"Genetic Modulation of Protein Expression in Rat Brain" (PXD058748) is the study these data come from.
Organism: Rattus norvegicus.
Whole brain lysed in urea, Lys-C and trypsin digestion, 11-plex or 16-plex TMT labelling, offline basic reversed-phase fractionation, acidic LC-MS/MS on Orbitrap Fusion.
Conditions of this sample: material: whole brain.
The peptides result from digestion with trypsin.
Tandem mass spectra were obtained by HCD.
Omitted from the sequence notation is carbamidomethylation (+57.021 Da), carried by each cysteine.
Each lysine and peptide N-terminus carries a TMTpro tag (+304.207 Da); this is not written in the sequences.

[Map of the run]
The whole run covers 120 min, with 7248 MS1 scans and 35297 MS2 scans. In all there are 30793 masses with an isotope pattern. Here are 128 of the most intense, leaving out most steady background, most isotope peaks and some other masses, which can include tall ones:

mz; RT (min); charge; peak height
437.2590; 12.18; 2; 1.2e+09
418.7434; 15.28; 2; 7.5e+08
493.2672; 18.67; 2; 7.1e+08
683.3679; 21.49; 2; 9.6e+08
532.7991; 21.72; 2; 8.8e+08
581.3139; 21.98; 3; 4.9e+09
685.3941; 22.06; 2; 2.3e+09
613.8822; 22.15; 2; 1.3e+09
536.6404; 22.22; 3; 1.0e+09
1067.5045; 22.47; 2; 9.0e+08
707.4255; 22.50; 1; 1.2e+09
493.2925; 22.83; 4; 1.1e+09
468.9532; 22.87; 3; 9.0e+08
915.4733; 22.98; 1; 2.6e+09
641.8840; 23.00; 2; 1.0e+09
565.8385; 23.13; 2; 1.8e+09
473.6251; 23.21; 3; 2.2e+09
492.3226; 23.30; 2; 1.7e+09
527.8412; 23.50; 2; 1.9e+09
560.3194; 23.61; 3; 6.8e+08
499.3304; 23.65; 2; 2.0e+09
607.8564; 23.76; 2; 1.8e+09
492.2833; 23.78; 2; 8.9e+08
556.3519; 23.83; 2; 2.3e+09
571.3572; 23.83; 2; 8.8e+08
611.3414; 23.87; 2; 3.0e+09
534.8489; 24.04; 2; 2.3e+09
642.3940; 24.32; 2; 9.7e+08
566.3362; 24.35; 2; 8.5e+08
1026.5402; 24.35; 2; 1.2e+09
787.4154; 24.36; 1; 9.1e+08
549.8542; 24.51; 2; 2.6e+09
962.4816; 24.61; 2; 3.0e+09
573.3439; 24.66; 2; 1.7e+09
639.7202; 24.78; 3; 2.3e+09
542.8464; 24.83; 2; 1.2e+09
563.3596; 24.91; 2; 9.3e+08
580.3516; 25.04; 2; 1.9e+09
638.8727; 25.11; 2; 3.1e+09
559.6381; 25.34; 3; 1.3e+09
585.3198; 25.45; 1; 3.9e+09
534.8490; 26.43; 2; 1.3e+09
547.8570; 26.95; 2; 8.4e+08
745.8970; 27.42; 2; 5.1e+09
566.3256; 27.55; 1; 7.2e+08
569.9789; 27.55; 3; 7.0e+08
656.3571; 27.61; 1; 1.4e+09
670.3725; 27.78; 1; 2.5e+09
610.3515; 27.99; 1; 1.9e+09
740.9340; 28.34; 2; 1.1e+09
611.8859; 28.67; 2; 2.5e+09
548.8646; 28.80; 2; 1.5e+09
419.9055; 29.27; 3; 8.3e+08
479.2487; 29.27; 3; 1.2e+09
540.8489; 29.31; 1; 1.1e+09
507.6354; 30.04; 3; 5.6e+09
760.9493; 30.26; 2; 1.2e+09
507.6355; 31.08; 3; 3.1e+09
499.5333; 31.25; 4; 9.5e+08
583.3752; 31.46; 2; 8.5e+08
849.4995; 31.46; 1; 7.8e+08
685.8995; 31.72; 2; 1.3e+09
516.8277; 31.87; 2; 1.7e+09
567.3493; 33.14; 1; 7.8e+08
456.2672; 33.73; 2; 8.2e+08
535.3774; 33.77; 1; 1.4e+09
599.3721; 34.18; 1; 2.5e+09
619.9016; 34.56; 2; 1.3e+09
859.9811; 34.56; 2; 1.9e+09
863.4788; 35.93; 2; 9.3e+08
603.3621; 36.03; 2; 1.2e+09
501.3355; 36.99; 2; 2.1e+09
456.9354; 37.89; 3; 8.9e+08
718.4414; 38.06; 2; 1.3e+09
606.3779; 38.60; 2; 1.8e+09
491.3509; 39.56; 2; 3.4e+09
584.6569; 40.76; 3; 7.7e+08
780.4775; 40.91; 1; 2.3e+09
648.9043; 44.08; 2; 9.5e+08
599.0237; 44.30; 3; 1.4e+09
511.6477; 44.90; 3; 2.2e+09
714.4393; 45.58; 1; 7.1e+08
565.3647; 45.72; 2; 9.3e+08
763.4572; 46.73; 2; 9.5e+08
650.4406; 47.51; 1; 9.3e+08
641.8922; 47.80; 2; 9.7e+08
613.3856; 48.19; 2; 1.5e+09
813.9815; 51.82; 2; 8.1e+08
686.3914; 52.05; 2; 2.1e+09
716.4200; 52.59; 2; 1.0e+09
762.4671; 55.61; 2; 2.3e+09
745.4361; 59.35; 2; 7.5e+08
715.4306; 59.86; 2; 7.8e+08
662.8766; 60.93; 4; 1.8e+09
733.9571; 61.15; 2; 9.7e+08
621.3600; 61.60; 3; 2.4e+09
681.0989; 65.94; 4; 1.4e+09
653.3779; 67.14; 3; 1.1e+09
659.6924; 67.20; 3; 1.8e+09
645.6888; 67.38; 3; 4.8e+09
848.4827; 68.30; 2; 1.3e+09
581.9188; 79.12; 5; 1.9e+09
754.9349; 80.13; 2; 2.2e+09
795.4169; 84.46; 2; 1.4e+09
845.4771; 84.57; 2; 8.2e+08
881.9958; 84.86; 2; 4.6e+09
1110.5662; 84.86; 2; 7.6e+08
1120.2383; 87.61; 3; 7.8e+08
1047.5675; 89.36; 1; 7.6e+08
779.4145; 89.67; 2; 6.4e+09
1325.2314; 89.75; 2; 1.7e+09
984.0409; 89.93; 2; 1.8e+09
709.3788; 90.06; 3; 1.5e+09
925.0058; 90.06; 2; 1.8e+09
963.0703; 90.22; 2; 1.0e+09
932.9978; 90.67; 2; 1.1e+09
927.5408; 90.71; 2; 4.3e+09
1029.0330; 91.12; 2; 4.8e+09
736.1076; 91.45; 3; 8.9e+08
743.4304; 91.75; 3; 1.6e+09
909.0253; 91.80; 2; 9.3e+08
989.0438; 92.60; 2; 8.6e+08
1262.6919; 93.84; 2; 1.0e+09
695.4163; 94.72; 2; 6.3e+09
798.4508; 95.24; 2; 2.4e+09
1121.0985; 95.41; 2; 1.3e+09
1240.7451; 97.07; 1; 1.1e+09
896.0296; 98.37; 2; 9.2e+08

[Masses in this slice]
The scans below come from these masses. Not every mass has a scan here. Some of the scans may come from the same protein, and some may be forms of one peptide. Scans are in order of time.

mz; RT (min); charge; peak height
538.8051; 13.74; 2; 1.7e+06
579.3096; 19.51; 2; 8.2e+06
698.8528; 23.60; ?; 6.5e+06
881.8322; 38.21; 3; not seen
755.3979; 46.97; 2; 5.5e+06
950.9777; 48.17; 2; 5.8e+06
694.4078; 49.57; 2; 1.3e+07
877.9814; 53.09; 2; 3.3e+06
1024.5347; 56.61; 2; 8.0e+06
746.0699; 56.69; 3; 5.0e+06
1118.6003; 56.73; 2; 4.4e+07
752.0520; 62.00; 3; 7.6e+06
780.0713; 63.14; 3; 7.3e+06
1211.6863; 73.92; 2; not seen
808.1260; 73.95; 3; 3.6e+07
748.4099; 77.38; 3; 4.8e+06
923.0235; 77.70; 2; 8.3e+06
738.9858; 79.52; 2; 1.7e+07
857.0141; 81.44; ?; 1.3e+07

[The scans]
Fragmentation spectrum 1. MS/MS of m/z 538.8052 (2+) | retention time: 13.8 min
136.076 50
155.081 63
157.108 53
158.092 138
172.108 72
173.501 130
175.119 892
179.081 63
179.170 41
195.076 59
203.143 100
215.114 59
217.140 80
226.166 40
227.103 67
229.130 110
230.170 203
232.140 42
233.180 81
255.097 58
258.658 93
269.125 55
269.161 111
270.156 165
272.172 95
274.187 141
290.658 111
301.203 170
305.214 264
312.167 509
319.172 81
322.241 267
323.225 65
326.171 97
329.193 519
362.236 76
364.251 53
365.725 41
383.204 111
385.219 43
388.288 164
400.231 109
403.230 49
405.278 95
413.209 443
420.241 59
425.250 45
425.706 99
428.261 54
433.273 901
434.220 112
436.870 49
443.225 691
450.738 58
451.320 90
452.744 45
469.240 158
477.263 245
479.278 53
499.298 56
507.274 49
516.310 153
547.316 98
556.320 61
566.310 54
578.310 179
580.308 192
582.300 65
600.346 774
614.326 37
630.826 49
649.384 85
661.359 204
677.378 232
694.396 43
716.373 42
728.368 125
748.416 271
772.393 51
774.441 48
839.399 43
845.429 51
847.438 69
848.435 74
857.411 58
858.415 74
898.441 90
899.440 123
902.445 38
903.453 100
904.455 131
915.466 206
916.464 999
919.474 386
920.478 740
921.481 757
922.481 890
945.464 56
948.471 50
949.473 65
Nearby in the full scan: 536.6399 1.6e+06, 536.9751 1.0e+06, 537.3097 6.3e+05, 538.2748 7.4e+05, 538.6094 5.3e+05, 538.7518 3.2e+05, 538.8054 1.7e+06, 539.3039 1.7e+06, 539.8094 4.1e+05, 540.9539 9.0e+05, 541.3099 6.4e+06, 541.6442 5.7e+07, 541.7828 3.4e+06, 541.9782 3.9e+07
Suggested sequence: GDTVAPGR (99%)
From: Laminin subunit alpha-5 (Lama5, F1MAN8)
Peak assignments: {"157.108": "y1-18", "158.092": "y1-17", "175.119": "y1", "215.114": "y2-17", "232.140": "y2", "305.214": "tag ion", "312.167": "y3-17", "329.193": "y3", "362.236": "b1", "383.204": "y4-17", "400.231": "y4", "477.263": "b2", "499.298": "y5", "578.310": "b3", "600.346": "y6", "649.384": "a4", "677.378": "b4", "748.416": "b5"}

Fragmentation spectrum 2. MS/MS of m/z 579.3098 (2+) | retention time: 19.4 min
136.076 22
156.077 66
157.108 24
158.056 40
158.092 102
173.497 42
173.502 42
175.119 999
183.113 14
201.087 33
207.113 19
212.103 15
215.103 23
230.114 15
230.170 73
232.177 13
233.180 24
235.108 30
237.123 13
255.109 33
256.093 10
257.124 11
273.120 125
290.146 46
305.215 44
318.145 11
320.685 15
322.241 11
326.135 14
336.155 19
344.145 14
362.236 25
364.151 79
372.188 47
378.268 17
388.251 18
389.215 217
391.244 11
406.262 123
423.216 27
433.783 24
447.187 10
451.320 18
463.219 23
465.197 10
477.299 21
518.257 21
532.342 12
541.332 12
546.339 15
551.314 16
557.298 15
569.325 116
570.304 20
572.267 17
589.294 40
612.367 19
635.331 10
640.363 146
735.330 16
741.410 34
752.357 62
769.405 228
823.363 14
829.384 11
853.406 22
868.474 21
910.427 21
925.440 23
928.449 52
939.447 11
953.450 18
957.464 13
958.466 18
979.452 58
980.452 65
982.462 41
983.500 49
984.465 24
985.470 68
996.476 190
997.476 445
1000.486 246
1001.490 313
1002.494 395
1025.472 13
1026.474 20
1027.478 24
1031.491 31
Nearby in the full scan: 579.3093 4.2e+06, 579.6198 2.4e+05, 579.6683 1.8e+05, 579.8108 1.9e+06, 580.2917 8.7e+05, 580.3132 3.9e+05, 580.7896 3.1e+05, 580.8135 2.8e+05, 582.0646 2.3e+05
Suggested sequence: TYAEVDR (99%)
From: Formin-binding protein 1 (Fnbp1, Q8R511)
Peak assignments: {"136.076": "immonium Y", "157.108": "y1-18", "158.092": "y1-17", "175.119": "y1", "201.087": "int(AE)", "207.113": "int(YA-28)", "215.103": "int(VD)", "235.108": "int(YA)", "273.120": "y2-17", "290.146": "y2", "305.215": "tag ion", "326.135": "int(EVD-18)", "344.145": "int(EVD)", "364.151": "int(YAE)", "372.188": "y3-17", "378.268": "a1", "389.215": "y3", "406.262": "b1", "463.219": "int(YAEV)", "518.257": "y4", "541.332": "a2", "551.314": "b2-18", "569.325": "b2", "570.304": "p-18^2", "572.267": "y5-17", "589.294": "y5", "612.367": "a3", "640.363": "b3", "735.330": "y6-17", "741.410": "a4", "752.357": "y6", "769.405": "b4", "868.474": "b5", "983.500": "b6"}

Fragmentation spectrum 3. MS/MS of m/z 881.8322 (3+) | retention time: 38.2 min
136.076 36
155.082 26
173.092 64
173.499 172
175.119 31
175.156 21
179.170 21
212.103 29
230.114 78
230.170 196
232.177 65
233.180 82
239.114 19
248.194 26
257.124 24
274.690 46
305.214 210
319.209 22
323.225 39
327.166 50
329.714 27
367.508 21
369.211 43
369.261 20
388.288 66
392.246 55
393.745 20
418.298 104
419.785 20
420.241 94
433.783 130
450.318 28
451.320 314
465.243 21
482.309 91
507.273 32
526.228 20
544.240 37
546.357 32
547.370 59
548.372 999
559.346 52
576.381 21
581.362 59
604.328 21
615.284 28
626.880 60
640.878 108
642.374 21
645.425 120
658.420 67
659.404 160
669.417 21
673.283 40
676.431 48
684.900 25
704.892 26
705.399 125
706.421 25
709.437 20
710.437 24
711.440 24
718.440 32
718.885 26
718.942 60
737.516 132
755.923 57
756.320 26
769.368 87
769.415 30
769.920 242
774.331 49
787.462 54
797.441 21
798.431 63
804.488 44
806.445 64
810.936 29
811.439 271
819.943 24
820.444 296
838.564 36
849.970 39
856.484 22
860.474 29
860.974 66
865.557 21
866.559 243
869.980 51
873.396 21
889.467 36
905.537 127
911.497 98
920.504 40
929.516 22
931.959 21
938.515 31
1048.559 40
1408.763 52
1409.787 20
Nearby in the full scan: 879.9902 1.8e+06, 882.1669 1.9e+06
Suggested sequence: KEPPGYEETVTQQPK (99%)
From: Myocardin related transcription factor A (Mrtfa, A0A0G2JXC5)
Peak assignments: {"136.076": "immonium Y", "155.082": "int(PG)", "212.103": "int(TQ-18)", "230.114": "int(TQ)", "257.124": "int(QQ)", "274.690": "y2^2", "305.214": "tag ion", "369.261": "b1^2", "433.783": "b2^2", "451.320": "y1", "482.309": "b3^2", "544.240": "int(PPGYE)", "548.372": "y2", "559.346": "b5^2", "640.878": "b6^2", "658.420": "y3-18", "659.404": "y3-17", "673.283": "int(PPGYEE)", "676.431": "y3", "705.399": "b7^2", "737.516": "b1", "769.920": "b8^2", "787.462": "y4-17", "804.488": "y4", "811.439": "b9-18^2", "820.444": "b9^2", "838.564": "a2", "860.974": "b10-18^2", "866.559": "b2", "869.980": "b10^2", "889.467": "y13^2", "905.537": "y5", "911.497": "b11-18^2", "920.504": "b11^2", "1048.559": "b13^2", "1409.787": "b7"}

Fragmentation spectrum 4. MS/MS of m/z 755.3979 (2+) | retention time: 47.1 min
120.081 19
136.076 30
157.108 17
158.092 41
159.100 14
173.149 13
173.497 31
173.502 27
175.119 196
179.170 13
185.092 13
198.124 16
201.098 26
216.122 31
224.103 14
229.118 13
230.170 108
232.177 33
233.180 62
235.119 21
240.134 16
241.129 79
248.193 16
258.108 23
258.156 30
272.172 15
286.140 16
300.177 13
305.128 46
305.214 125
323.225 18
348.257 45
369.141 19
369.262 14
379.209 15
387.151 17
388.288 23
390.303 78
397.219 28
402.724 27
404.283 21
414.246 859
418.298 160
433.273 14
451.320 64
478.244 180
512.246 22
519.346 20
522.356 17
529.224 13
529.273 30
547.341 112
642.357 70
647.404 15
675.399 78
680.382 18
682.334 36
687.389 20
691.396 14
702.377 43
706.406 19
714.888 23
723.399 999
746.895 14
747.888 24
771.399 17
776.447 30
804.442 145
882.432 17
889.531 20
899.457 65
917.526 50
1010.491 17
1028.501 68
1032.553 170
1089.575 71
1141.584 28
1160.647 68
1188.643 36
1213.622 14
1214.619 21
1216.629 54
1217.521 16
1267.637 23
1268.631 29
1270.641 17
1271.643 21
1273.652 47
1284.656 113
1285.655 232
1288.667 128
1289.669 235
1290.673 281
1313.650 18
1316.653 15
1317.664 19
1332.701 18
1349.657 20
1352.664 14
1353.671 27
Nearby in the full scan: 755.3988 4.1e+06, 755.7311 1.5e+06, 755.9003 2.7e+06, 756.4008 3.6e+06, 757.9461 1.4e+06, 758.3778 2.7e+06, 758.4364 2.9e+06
Suggested sequence: LEQEIDGVM(+15.99)R (99%)
From: Voltage-dependent calcium channel subunit alpha-2/delta-2 (Cacna2d2, Q8CFG6)
Peak assignments: {"157.108": "y1-18", "158.092": "y1-17", "175.119": "y1", "258.156": "y2-64", "286.140": "int(IDG)", "305.128": "y2-17", "305.214": "tag ion", "369.141": "int(EQE-18)", "387.151": "int(EQE)", "390.303": "a1", "414.246": "y4-64", "418.298": "b1", "478.244": "y4", "519.346": "a2", "529.273": "y5-64", "547.341": "b2", "642.357": "y6-64", "647.404": "a3", "675.399": "b3", "723.399": "p-64^2", "771.399": "y7-64", "776.447": "a4", "804.442": "b4", "889.531": "a5", "899.457": "y8-64", "917.526": "b5", "1028.501": "y9-64", "1032.553": "b6", "1089.575": "b7", "1160.647": "a8", "1188.643": "b8", "1317.664": "b9-18"}

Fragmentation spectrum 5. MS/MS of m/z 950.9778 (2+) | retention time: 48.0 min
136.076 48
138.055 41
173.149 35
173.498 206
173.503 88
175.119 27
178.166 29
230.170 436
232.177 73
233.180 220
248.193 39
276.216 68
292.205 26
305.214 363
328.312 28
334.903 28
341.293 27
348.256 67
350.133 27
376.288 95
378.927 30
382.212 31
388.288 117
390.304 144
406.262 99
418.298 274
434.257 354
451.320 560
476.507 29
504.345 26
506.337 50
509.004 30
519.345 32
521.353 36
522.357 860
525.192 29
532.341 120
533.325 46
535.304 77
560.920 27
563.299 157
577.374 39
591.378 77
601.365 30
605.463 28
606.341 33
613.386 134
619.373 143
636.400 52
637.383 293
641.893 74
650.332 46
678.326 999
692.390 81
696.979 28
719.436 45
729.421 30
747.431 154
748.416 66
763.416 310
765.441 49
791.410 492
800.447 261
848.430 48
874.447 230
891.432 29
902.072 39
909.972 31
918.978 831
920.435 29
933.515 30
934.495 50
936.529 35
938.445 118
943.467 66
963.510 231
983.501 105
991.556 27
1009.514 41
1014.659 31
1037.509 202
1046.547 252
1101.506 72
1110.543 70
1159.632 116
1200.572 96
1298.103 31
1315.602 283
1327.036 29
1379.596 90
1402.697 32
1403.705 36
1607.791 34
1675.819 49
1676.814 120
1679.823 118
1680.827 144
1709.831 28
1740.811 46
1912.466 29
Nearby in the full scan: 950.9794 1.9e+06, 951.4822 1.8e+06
Suggested sequence: EEDIM(+15.99)YYDAK (99%)
From: Voltage-dependent calcium channel subunit alpha-2/delta-2 (Cacna2d2, Q8CFG6)
Peak assignments: {"136.076": "immonium Y", "305.214": "tag ion", "350.133": "int(YDA)", "406.262": "a1", "434.257": "b1", "451.320": "y1", "504.345": "y2-18", "522.357": "y2", "535.304": "a2", "563.299": "b2", "619.373": "y3-18", "637.383": "y3", "650.332": "a3", "678.326": "b3", "763.416": "a4", "791.410": "b4", "800.447": "y4", "874.447": "b5-64", "918.978": "p-64^2", "920.435": "b5-18", "938.445": "b5", "963.510": "y5", "1037.509": "b6-64", "1046.547": "y6-64", "1101.506": "b6", "1110.543": "y6", "1159.632": "y7-64", "1200.572": "b7-64", "1315.602": "b8-64", "1379.596": "b8", "1403.705": "y9-64"}

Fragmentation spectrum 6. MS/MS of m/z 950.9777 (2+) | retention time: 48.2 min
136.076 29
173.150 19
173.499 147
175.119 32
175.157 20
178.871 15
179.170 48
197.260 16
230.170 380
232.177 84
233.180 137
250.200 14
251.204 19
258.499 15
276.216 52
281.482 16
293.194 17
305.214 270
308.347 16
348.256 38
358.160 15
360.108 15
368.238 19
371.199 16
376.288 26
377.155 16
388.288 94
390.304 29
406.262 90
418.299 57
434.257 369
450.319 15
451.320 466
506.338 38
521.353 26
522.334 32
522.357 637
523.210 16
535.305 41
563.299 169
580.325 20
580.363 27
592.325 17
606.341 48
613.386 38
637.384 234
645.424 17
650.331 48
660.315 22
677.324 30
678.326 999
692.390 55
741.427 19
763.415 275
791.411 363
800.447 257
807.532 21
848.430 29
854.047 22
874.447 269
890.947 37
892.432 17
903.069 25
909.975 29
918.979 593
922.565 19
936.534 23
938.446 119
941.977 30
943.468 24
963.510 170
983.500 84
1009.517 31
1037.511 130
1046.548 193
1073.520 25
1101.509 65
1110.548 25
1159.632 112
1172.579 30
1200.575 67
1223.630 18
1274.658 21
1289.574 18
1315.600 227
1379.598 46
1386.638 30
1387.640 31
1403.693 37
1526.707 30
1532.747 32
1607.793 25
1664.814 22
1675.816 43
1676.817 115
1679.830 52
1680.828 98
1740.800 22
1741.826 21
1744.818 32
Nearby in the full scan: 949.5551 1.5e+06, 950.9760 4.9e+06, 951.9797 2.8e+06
Same precursor as scan 5 and at about the same time. Shared peaks include scan 5's b6, b8, y1, y2, y3, y4, y5 and y6.
Suggested sequence: EEDIM(+15.99)YYDAK (99%)
From: Voltage-dependent calcium channel subunit alpha-2/delta-2 (Cacna2d2, Q8CFG6)
Peak assignments: {"136.076": "immonium Y", "305.214": "tag ion", "358.160": "int(EDI)", "406.262": "a1", "434.257": "b1", "451.320": "y1", "522.357": "y2", "535.305": "a2", "563.299": "b2", "637.384": "y3", "650.331": "a3", "660.315": "b3-18", "678.326": "b3", "763.415": "a4", "791.411": "b4", "800.447": "y4", "874.447": "b5-64", "918.979": "p-64^2", "938.446": "b5", "941.977": "p-18^2", "963.510": "y5", "1037.511": "b6-64", "1046.548": "y6-64", "1073.520": "a6", "1101.509": "b6", "1110.548": "y6", "1159.632": "y7-64", "1200.575": "b7-64", "1223.630": "y7", "1274.658": "y8-64", "1315.600": "b8-64", "1379.598": "b8", "1386.638": "b9-64", "1387.640": "b9-64 iso1", "1403.693": "y9-64"}

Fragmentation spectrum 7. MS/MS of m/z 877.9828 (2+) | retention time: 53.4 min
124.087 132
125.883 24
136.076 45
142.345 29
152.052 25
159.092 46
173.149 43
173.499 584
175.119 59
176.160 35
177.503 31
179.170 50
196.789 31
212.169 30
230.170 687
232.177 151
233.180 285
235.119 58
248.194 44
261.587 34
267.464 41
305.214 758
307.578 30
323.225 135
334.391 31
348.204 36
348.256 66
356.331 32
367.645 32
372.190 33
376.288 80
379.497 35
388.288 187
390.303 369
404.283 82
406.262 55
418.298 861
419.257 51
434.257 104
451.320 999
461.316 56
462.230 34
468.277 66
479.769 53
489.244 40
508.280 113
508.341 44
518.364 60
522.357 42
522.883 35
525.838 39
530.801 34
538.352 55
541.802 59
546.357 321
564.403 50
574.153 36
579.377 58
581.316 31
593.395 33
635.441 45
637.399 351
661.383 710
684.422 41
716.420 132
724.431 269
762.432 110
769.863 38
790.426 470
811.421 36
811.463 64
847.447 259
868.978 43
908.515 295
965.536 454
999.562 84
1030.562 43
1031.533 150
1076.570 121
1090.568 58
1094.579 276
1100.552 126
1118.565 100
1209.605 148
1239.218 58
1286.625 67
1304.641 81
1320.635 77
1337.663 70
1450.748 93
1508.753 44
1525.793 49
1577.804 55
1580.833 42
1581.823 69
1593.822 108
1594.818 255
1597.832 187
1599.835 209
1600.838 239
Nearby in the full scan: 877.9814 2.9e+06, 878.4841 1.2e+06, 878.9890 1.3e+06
Suggested sequence: LQDEGPSSWK (99%)
From: Acetyl-coenzyme A transporter 1 (Slc33a1, Q6AYY8)
Peak assignments: {"159.092": "immonium W", "305.214": "tag ion", "390.303": "a1", "418.298": "b1", "451.320": "y1", "518.364": "a2", "546.357": "b2", "637.399": "y2", "661.383": "b3", "724.431": "y3", "762.432": "a4", "790.426": "b4", "811.463": "y4", "847.447": "b5", "868.978": "p-18^2", "908.515": "y5", "965.536": "y6", "1031.533": "b7", "1076.570": "y7-18", "1090.568": "a8", "1094.579": "y7", "1100.552": "b8-18", "1118.565": "b8", "1209.605": "y8", "1286.625": "b9-18", "1304.641": "b9", "1320.635": "y9-17", "1337.663": "y9"}

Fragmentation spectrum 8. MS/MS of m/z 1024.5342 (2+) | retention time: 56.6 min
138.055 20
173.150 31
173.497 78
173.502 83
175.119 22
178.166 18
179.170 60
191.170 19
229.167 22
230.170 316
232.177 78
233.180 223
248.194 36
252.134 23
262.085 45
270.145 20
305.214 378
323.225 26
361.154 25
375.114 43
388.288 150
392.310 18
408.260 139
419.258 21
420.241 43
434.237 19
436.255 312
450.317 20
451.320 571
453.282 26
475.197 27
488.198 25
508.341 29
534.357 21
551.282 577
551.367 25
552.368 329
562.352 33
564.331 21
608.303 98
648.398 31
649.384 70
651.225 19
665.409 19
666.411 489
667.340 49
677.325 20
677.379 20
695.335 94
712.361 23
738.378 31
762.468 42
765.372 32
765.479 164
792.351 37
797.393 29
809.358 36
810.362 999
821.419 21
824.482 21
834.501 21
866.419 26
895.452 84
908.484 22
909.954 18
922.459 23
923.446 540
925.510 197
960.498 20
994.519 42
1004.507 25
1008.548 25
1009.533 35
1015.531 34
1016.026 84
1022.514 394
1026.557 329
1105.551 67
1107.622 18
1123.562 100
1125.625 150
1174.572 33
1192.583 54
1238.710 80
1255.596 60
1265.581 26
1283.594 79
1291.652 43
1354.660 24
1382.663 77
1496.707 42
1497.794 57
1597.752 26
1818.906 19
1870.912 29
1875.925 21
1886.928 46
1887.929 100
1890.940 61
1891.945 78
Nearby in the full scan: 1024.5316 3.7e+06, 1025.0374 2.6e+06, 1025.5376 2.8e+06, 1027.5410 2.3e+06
Suggested sequence: MDGSDIVTCVNTK (99%)
From: Complement factor H (Cfh, Q91YB6)
Peak assignments: {"262.085": "int(TC)", "305.214": "tag ion", "361.154": "int(VTC)", "375.114": "int(DGSD)", "408.260": "a1", "436.255": "b1", "451.320": "y1", "475.197": "int(TCVN)", "534.357": "y2-18", "551.282": "b2", "552.368": "y2", "608.303": "b3", "648.398": "y3-18", "649.384": "y3-17", "666.411": "y3", "667.340": "a4", "677.325": "b4-18", "695.335": "b4", "765.479": "y4", "792.351": "b5-18", "810.362": "b5", "895.452": "a6", "908.484": "y5-17", "923.446": "b6", "925.510": "y5", "994.519": "a7", "1004.507": "b7-18", "1008.548": "y6-18", "1009.533": "y6-17", "1015.531": "p-18^2", "1016.026": "p-17^2", "1022.514": "b7", "1026.557": "y6", "1105.551": "b8-18", "1107.622": "y7-18", "1123.562": "b8", "1125.625": "y7", "1238.710": "y8", "1255.596": "a9", "1265.581": "b9-18", "1283.594": "b9", "1354.660": "a10", "1382.663": "b10", "1496.707": "b11", "1497.794": "y11", "1597.752": "b12"}

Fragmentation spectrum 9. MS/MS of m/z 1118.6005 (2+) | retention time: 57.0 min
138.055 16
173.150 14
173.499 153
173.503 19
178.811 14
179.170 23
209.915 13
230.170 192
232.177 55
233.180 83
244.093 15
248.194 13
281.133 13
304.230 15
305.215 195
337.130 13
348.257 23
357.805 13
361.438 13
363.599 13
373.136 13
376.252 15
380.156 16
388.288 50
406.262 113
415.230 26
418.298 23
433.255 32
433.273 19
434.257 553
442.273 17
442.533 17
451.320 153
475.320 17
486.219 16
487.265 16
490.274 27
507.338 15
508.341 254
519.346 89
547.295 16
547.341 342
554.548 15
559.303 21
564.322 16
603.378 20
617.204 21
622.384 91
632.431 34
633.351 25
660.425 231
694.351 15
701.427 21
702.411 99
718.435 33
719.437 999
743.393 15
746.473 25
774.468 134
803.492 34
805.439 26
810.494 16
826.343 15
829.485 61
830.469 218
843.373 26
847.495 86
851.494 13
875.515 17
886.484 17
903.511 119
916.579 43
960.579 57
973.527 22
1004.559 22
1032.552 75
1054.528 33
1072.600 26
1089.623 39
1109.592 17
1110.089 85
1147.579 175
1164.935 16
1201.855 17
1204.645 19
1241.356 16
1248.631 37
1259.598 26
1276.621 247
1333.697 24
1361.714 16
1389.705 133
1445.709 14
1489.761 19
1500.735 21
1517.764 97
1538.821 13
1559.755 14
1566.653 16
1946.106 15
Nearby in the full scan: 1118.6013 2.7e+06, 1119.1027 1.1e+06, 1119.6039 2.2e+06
Suggested sequence: EILNEEDEIQPNGK (99%)
From: Fatty acid CoA ligase Acsl3 (Acsl3, Q63151)
Peak assignments: {"244.093": "int(NE)", "305.215": "tag ion", "373.136": "int(NEE)", "406.262": "a1", "434.257": "b1", "451.320": "y1", "486.219": "int(LNEE)", "508.341": "y2", "519.346": "a2", "547.341": "b2", "622.384": "y3", "632.431": "a3", "660.425": "b3", "701.427": "y4-18", "702.411": "y4-17", "719.437": "y4", "746.473": "a4", "774.468": "b4", "830.469": "y5-17", "847.495": "y5", "875.515": "a5", "886.484": "b5-17", "903.511": "b5", "960.579": "y6", "1004.559": "a6", "1032.552": "b6", "1072.600": "y7-17", "1089.623": "y7", "1109.592": "p-18^2", "1110.089": "p-17^2", "1147.579": "b7", "1204.645": "y8", "1248.631": "a8", "1259.598": "b8-17", "1276.621": "b8", "1333.697": "y9", "1361.714": "a9", "1389.705": "b9", "1445.709": "y10-17", "1489.761": "a10", "1500.735": "b10-17", "1517.764": "b10", "1559.755": "y11-17"}

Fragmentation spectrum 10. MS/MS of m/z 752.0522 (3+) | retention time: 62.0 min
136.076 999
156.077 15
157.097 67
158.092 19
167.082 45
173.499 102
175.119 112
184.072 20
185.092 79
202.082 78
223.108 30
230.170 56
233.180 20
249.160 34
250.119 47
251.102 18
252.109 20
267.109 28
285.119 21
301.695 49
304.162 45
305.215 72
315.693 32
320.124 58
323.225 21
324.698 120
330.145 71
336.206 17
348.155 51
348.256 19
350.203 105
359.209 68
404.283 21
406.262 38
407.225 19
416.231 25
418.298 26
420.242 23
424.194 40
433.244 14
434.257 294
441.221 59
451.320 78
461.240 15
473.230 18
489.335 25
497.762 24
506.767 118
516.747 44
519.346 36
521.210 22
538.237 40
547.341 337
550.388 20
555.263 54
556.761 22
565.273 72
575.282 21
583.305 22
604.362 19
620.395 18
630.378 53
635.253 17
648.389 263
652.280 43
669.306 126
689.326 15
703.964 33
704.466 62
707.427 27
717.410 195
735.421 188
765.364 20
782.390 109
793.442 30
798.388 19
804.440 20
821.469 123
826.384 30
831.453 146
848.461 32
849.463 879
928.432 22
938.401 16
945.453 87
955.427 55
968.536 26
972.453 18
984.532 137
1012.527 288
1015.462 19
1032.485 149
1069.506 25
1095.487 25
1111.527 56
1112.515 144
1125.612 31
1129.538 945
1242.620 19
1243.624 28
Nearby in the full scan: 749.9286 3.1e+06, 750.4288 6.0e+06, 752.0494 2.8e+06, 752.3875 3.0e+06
Suggested sequence: ELTSNYIPSYLNNHER (99%)
From: Adhesion G protein-coupled receptor L3 (Adgrl3, Q9Z173)
Peak assignments: {"136.076": "immonium Y", "157.097": "int(PS-28)", "158.092": "y1-17", "167.082": "int(PS-18)", "175.119": "y1", "184.072": "int(SN-18)", "185.092": "int(PS)", "202.082": "int(SN)", "223.108": "int(SY-28)", "251.102": "int(SY)", "252.109": "int(NH)", "267.109": "int(HE)", "304.162": "y2", "305.215": "tag ion", "330.145": "int(PSY-18)", "348.155": "int(PSY)", "406.262": "a1", "424.194": "y3-17", "434.257": "b1", "441.221": "y3", "461.240": "int(YIPS)", "473.230": "y7^2", "516.747": "y8^2", "519.346": "a2", "538.237": "y4-17", "547.341": "b2", "555.263": "y4", "556.761": "y9-17^2", "565.273": "y9^2", "575.282": "int(PSYLN)", "620.395": "a3", "630.378": "b3-18", "648.389": "b3", "652.280": "y5-17", "669.306": "y5", "689.326": "int(PSYLNN)", "707.427": "a4", "717.410": "b4-18", "735.421": "b4", "765.364": "y6-17", "782.390": "y6", "821.469": "a5", "831.453": "b5-18", "849.463": "b5", "928.432": "y7-17", "945.453": "y7", "984.532": "a6", "1012.527": "b6", "1015.462": "y8-17", "1032.485": "y8", "1111.527": "y9-18", "1112.515": "y9-17", "1125.612": "b7", "1129.538": "y9", "1242.620": "y10", "1243.624": "y10 iso1"}

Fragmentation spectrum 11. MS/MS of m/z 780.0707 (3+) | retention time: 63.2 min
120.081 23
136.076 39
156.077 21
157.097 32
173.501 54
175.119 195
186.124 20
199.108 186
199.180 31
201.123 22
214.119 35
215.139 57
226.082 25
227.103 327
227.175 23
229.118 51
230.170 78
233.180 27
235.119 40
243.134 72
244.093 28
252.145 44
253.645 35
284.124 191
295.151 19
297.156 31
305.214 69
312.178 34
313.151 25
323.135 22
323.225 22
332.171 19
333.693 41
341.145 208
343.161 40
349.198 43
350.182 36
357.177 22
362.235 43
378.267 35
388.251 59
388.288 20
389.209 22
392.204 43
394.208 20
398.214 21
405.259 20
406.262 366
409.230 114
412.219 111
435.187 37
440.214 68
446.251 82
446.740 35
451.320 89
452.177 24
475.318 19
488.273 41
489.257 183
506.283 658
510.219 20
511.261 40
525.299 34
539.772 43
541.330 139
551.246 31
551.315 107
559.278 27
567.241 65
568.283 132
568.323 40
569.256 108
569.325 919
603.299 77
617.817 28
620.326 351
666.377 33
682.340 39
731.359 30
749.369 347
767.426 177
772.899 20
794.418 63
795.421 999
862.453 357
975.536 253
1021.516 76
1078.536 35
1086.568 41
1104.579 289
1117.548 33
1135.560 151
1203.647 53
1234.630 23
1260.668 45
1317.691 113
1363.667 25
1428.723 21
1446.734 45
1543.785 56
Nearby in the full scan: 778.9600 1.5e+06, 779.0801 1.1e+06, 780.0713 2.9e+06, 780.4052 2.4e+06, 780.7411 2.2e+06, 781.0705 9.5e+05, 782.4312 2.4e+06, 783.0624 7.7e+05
Suggested sequence: TYPEPEGGVELLENPPHR (99%)
From: TIAM Rac1 associated GEF 1 (Tiam1, A0ABK0LCY7)
Peak assignments: {"136.076": "immonium Y", "157.097": "int(GV)", "175.119": "y1", "199.108": "int(PE-28)", "199.180": "int(LL-28)", "201.123": "int(VE-28)", "214.119": "int(GGV)", "215.139": "int(EL-28)", "226.082": "int(EN-18)", "227.103": "int(PE)", "227.175": "int(LL)", "229.118": "int(VE)", "235.119": "int(PH)", "243.134": "int(EL)", "244.093": "int(EN)", "253.645": "y4^2", "284.124": "int(PEG)", "295.151": "y2-17", "305.214": "tag ion", "312.178": "y2", "323.135": "int(ENP-18)", "332.171": "int(PPH)", "341.145": "int(ENP)", "343.161": "int(EGGV)", "357.177": "int(LEN)", "378.267": "a1", "392.204": "y3-17", "406.262": "b1", "409.230": "y3", "440.214": "int(PEGGV)", "488.273": "y8^2", "489.257": "y4-17", "506.283": "y4", "510.219": "int(PEPEG)", "541.330": "a2", "551.315": "b2-18", "567.241": "int(PEPEGG)", "569.256": "int(PEGGVE)", "569.325": "b2", "603.299": "y5-17", "620.326": "y5", "666.377": "b3", "731.359": "y6-18", "749.369": "y6", "767.426": "a4", "795.421": "b4", "862.453": "y7", "975.536": "y8", "1021.516": "b6", "1078.536": "b7", "1086.568": "y9-18", "1104.579": "y9", "1117.548": "b8-18", "1135.560": "b8", "1203.647": "y10", "1234.630": "b9", "1260.668": "y11", "1317.691": "y12", "1363.667": "b10", "1428.723": "y13-18", "1446.734": "y13", "1543.785": "y14"}

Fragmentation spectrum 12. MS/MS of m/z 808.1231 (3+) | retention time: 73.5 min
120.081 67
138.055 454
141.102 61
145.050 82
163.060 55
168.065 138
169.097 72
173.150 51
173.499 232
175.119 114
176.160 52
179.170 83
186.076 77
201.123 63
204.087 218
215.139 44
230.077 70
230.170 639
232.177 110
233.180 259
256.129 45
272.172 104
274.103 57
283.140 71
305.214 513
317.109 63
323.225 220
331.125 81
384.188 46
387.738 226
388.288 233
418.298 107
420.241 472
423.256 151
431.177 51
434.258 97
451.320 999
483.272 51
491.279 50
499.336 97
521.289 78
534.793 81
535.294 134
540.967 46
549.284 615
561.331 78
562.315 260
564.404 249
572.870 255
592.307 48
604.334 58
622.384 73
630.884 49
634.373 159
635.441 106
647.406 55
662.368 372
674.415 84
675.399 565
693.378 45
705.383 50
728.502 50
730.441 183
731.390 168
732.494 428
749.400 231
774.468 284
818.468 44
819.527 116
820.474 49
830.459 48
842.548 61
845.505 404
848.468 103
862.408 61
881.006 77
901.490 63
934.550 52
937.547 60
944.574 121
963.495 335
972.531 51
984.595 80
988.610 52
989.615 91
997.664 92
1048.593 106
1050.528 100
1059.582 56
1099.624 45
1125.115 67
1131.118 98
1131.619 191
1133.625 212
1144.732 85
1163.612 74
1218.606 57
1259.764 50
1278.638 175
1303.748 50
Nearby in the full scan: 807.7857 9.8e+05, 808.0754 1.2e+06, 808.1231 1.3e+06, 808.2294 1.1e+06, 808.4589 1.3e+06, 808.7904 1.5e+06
Suggested sequence: DEISVDSLDFNKK (99%)
From: Serine/threonine-protein phosphatase 2A 55 kDa regulatory subunit B alpha isoform (Ppp2r2a, P36876) (or a close relative)
Peak assignments: {"120.081": "immonium F", "305.214": "tag ion", "420.241": "b1", "431.177": "int(DSLD)", "451.320": "y1", "499.336": "y3^2", "521.289": "a2", "549.284": "b2", "572.870": "y4^2", "634.373": "a3", "662.368": "b3", "730.441": "y7^2", "731.390": "b4-18", "749.400": "b4", "820.474": "a5", "830.459": "b5-18", "848.468": "b5", "881.006": "y10^2", "937.547": "y11^2", "963.495": "b6", "997.664": "y3", "1050.528": "b7", "1144.732": "y4", "1163.612": "b8", "1259.764": "y5", "1278.638": "b9"}

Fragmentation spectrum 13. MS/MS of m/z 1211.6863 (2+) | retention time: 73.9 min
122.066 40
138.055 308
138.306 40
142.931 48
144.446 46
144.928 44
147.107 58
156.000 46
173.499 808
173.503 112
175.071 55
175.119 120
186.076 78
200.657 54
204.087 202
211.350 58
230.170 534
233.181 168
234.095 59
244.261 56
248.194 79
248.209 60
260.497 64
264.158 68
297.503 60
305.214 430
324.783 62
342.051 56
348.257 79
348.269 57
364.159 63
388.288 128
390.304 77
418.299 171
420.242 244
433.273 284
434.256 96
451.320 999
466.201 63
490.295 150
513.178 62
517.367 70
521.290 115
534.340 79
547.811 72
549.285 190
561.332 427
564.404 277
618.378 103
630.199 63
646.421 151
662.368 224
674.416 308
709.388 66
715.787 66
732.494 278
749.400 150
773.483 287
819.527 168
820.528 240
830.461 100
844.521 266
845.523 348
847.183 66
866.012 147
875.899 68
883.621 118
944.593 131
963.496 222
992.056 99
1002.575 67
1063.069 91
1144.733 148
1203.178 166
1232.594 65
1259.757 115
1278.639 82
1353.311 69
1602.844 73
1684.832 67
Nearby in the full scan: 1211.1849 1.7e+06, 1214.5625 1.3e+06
Same neutral mass as scan 12, in a different charge state and at about the same time. Recurring here: scan 12's b2, b3, b4, b6, b9, y1, y4 and y5.
Suggested sequence: DEISVDSLDFNKK (99%)
From: Serine/threonine-protein phosphatase 2A 55 kDa regulatory subunit B alpha isoform (Ppp2r2a, P36876) (or a close relative)
Peak assignments: {"305.214": "tag ion", "420.242": "b1", "451.320": "y1", "521.290": "a2", "549.285": "b2", "662.368": "b3", "749.400": "b4", "830.461": "b5-18", "883.621": "y2", "963.496": "b6", "1144.733": "y4", "1203.178": "p-17^2", "1259.757": "y5", "1278.639": "b9"}

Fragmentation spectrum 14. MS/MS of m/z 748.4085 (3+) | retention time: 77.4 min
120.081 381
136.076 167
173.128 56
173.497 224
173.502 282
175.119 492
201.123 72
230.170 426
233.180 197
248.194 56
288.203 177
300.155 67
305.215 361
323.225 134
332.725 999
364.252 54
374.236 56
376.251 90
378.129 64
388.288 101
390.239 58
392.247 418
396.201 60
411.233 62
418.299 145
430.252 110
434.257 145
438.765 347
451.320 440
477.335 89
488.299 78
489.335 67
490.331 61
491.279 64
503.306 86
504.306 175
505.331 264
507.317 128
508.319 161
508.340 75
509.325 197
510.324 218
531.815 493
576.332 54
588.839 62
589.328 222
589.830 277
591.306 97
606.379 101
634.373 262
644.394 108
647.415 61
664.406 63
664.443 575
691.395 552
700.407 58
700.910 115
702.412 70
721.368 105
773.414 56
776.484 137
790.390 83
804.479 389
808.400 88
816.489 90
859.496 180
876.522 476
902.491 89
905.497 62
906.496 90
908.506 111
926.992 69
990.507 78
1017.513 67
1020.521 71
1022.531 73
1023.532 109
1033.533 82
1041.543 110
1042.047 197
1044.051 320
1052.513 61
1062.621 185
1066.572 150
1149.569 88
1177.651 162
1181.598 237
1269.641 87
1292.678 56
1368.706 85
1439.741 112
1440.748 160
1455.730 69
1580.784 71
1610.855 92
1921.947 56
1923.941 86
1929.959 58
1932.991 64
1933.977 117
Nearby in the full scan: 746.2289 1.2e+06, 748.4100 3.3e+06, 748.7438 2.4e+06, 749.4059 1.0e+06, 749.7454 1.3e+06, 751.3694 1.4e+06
Suggested sequence: SLEGIFDDSVPDGKR (99%)
From: TIAM Rac1 associated GEF 1 (Tiam1, A0ABK0LCY7)
Peak assignments: {"120.081": "immonium F", "175.119": "y1", "300.155": "int(LEG)", "305.215": "tag ion", "332.725": "y3^2", "364.252": "a1", "378.129": "int(FDD)", "390.239": "y4^2", "392.247": "b1", "430.252": "y5-17^2", "438.765": "y5^2", "477.335": "a2", "488.299": "y6^2", "490.331": "int(GK)", "505.331": "b2", "531.815": "y7^2", "589.328": "y8^2", "589.830": "y8^2 iso1", "606.379": "a3", "634.373": "b3", "647.415": "y3-17", "664.443": "y3", "691.395": "b4", "702.412": "int(PDGK)", "776.484": "a5", "804.479": "b5", "859.496": "y5-17", "876.522": "y5", "1062.621": "y7", "1066.572": "b7", "1177.651": "y8", "1181.598": "b8", "1292.678": "y9", "1439.741": "y10", "1440.748": "y10 iso1"}

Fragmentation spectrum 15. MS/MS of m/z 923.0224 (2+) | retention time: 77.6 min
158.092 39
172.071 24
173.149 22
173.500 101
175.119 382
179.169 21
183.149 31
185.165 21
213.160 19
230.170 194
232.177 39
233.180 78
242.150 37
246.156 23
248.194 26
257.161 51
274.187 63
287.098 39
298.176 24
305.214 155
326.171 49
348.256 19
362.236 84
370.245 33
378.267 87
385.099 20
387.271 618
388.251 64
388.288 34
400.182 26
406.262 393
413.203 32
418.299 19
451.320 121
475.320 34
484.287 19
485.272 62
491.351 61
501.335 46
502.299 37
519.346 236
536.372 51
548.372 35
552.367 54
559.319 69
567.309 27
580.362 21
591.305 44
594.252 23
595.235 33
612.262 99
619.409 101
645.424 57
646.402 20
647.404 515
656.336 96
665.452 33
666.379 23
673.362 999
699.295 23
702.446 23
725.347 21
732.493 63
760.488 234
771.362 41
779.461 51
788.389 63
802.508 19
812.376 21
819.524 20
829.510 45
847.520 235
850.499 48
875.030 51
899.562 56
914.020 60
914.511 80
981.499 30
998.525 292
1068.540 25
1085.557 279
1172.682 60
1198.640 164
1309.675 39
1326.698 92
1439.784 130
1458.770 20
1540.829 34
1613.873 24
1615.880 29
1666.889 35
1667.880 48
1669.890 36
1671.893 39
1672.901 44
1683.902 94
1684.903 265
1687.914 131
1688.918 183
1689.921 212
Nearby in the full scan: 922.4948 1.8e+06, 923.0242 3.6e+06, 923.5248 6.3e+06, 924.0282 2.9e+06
Suggested sequence: TLQISPLDNGDLVR (99%)
From: Tyrosine-protein phosphatase non-receptor type 6 (Ptpn6, P81718)
Peak assignments: {"158.092": "y1-17", "172.071": "int(NG)", "175.119": "y1", "185.165": "int(LV-28)", "213.160": "int(LV)", "242.150": "int(LQ)", "257.161": "y2-17", "274.187": "y2", "287.098": "int(DNG)", "298.176": "int(ISP)", "305.214": "tag ion", "326.171": "int(PLD)", "370.245": "y3-17", "378.267": "a1", "387.271": "y3", "400.182": "int(LDNG)", "406.262": "b1", "413.203": "int(SPLD)", "484.287": "y4-18", "485.272": "y4-17", "491.351": "a2", "501.335": "b2-18", "502.299": "y4", "519.346": "b2", "559.319": "y5", "591.305": "y11-17^2", "612.262": "int(PLDNGD)", "619.409": "a3", "647.404": "b3", "656.336": "y6-17", "673.362": "y6", "732.493": "a4", "760.488": "b4", "771.362": "y7-17", "788.389": "y7", "819.524": "a5", "829.510": "b5-18", "847.520": "b5", "914.020": "p-18^2", "914.511": "p-17^2", "981.499": "y9-17", "998.525": "y9", "1068.540": "y10-17", "1085.557": "y10", "1172.682": "b8", "1198.640": "y11", "1309.675": "y12-17", "1326.698": "y12", "1439.784": "y13", "1458.770": "b11"}

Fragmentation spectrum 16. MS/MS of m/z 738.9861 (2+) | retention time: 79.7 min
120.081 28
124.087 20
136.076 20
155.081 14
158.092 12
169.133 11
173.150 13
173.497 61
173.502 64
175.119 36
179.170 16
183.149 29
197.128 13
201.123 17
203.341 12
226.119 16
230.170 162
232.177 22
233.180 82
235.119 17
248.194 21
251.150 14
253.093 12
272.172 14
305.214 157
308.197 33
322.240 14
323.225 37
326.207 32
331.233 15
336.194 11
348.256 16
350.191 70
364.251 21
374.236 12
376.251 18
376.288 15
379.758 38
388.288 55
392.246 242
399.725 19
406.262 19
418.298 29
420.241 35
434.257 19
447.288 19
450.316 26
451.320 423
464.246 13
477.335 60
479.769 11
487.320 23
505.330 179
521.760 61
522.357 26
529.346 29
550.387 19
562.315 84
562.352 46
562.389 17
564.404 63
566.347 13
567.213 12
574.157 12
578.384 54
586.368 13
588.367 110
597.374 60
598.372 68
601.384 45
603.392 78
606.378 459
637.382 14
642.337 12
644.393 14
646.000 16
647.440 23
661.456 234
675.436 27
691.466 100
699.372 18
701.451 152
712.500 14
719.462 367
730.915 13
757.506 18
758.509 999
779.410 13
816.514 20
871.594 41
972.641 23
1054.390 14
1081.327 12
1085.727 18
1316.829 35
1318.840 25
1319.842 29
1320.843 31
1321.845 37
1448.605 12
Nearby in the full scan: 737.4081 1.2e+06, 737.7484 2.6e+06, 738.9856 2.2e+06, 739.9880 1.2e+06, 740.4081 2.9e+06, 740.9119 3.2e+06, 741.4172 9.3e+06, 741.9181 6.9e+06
Suggested sequence: SLLTPPIK (50%); or other (50%)
Peak assignments: {"305.214": "tag ion", "308.197": "int(PPI)", "364.251": "a1", "379.758": "y4^2", "392.246": "b1", "451.320": "y1", "477.335": "a2", "487.320": "b2-18", "505.330": "b2", "564.404": "y2", "661.456": "y3", "691.466": "a4", "701.451": "b4-18", "719.462": "b4", "758.509": "y4", "816.514": "b5", "972.641": "y6", "1085.727": "y7"}

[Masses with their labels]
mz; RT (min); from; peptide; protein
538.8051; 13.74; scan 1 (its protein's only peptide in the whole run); GDTVAPGR; Lama5 (rests on one peptide)
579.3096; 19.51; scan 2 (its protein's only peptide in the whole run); TYAEVDR; Fnbp1 (rests on one peptide)
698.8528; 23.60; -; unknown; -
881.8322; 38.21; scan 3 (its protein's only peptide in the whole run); KEPPGYEETVTQQPK; Mrtfa (rests on one peptide)
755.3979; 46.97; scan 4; LEQEIDGVM(+15.99)R; Cacna2d2
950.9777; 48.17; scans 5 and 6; EEDIM(+15.99)YYDAK; Cacna2d2
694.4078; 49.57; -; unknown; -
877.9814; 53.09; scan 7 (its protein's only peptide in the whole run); LQDEGPSSWK; Slc33a1 (rests on one peptide)
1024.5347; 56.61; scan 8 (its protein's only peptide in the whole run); MDGSDIVTCVNTK; Cfh (rests on one peptide)
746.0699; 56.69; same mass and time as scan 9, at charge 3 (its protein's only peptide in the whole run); EILNEEDEIQPNGK; Acsl3 (rests on one peptide)
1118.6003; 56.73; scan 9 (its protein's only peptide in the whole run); EILNEEDEIQPNGK; Acsl3 (rests on one peptide)
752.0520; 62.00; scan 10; ELTSNYIPSYLNNHER; Adgrl3
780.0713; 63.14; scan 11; TYPEPEGGVELLENPPHR; Tiam1
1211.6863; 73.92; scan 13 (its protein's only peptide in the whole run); DEISVDSLDFNKK; Ppp2r2a (or a close relative) (rests on one peptide)
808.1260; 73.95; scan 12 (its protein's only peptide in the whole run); DEISVDSLDFNKK; Ppp2r2a (or a close relative) (rests on one peptide)
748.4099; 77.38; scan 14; SLEGIFDDSVPDGKR; Tiam1
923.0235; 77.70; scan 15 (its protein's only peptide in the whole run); TLQISPLDNGDLVR; Ptpn6 (rests on one peptide)
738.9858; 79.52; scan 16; SLLTPPIK (uncertain); -
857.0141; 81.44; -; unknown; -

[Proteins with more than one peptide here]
- Scans 4, 5 and 6: 2 peptides of Voltage-dependent calcium channel subunit alpha-2/delta-2 (Cacna2d2, Q8CFG6). These scans cover residues 80-89 and 159-168 of its 1157 residues.
- Scans 11 and 14: 2 peptides of TIAM Rac1 associated GEF 1 (Tiam1, A0ABK0LCY7). These scans cover residues 744-758 and 944-961 of its 1609 residues.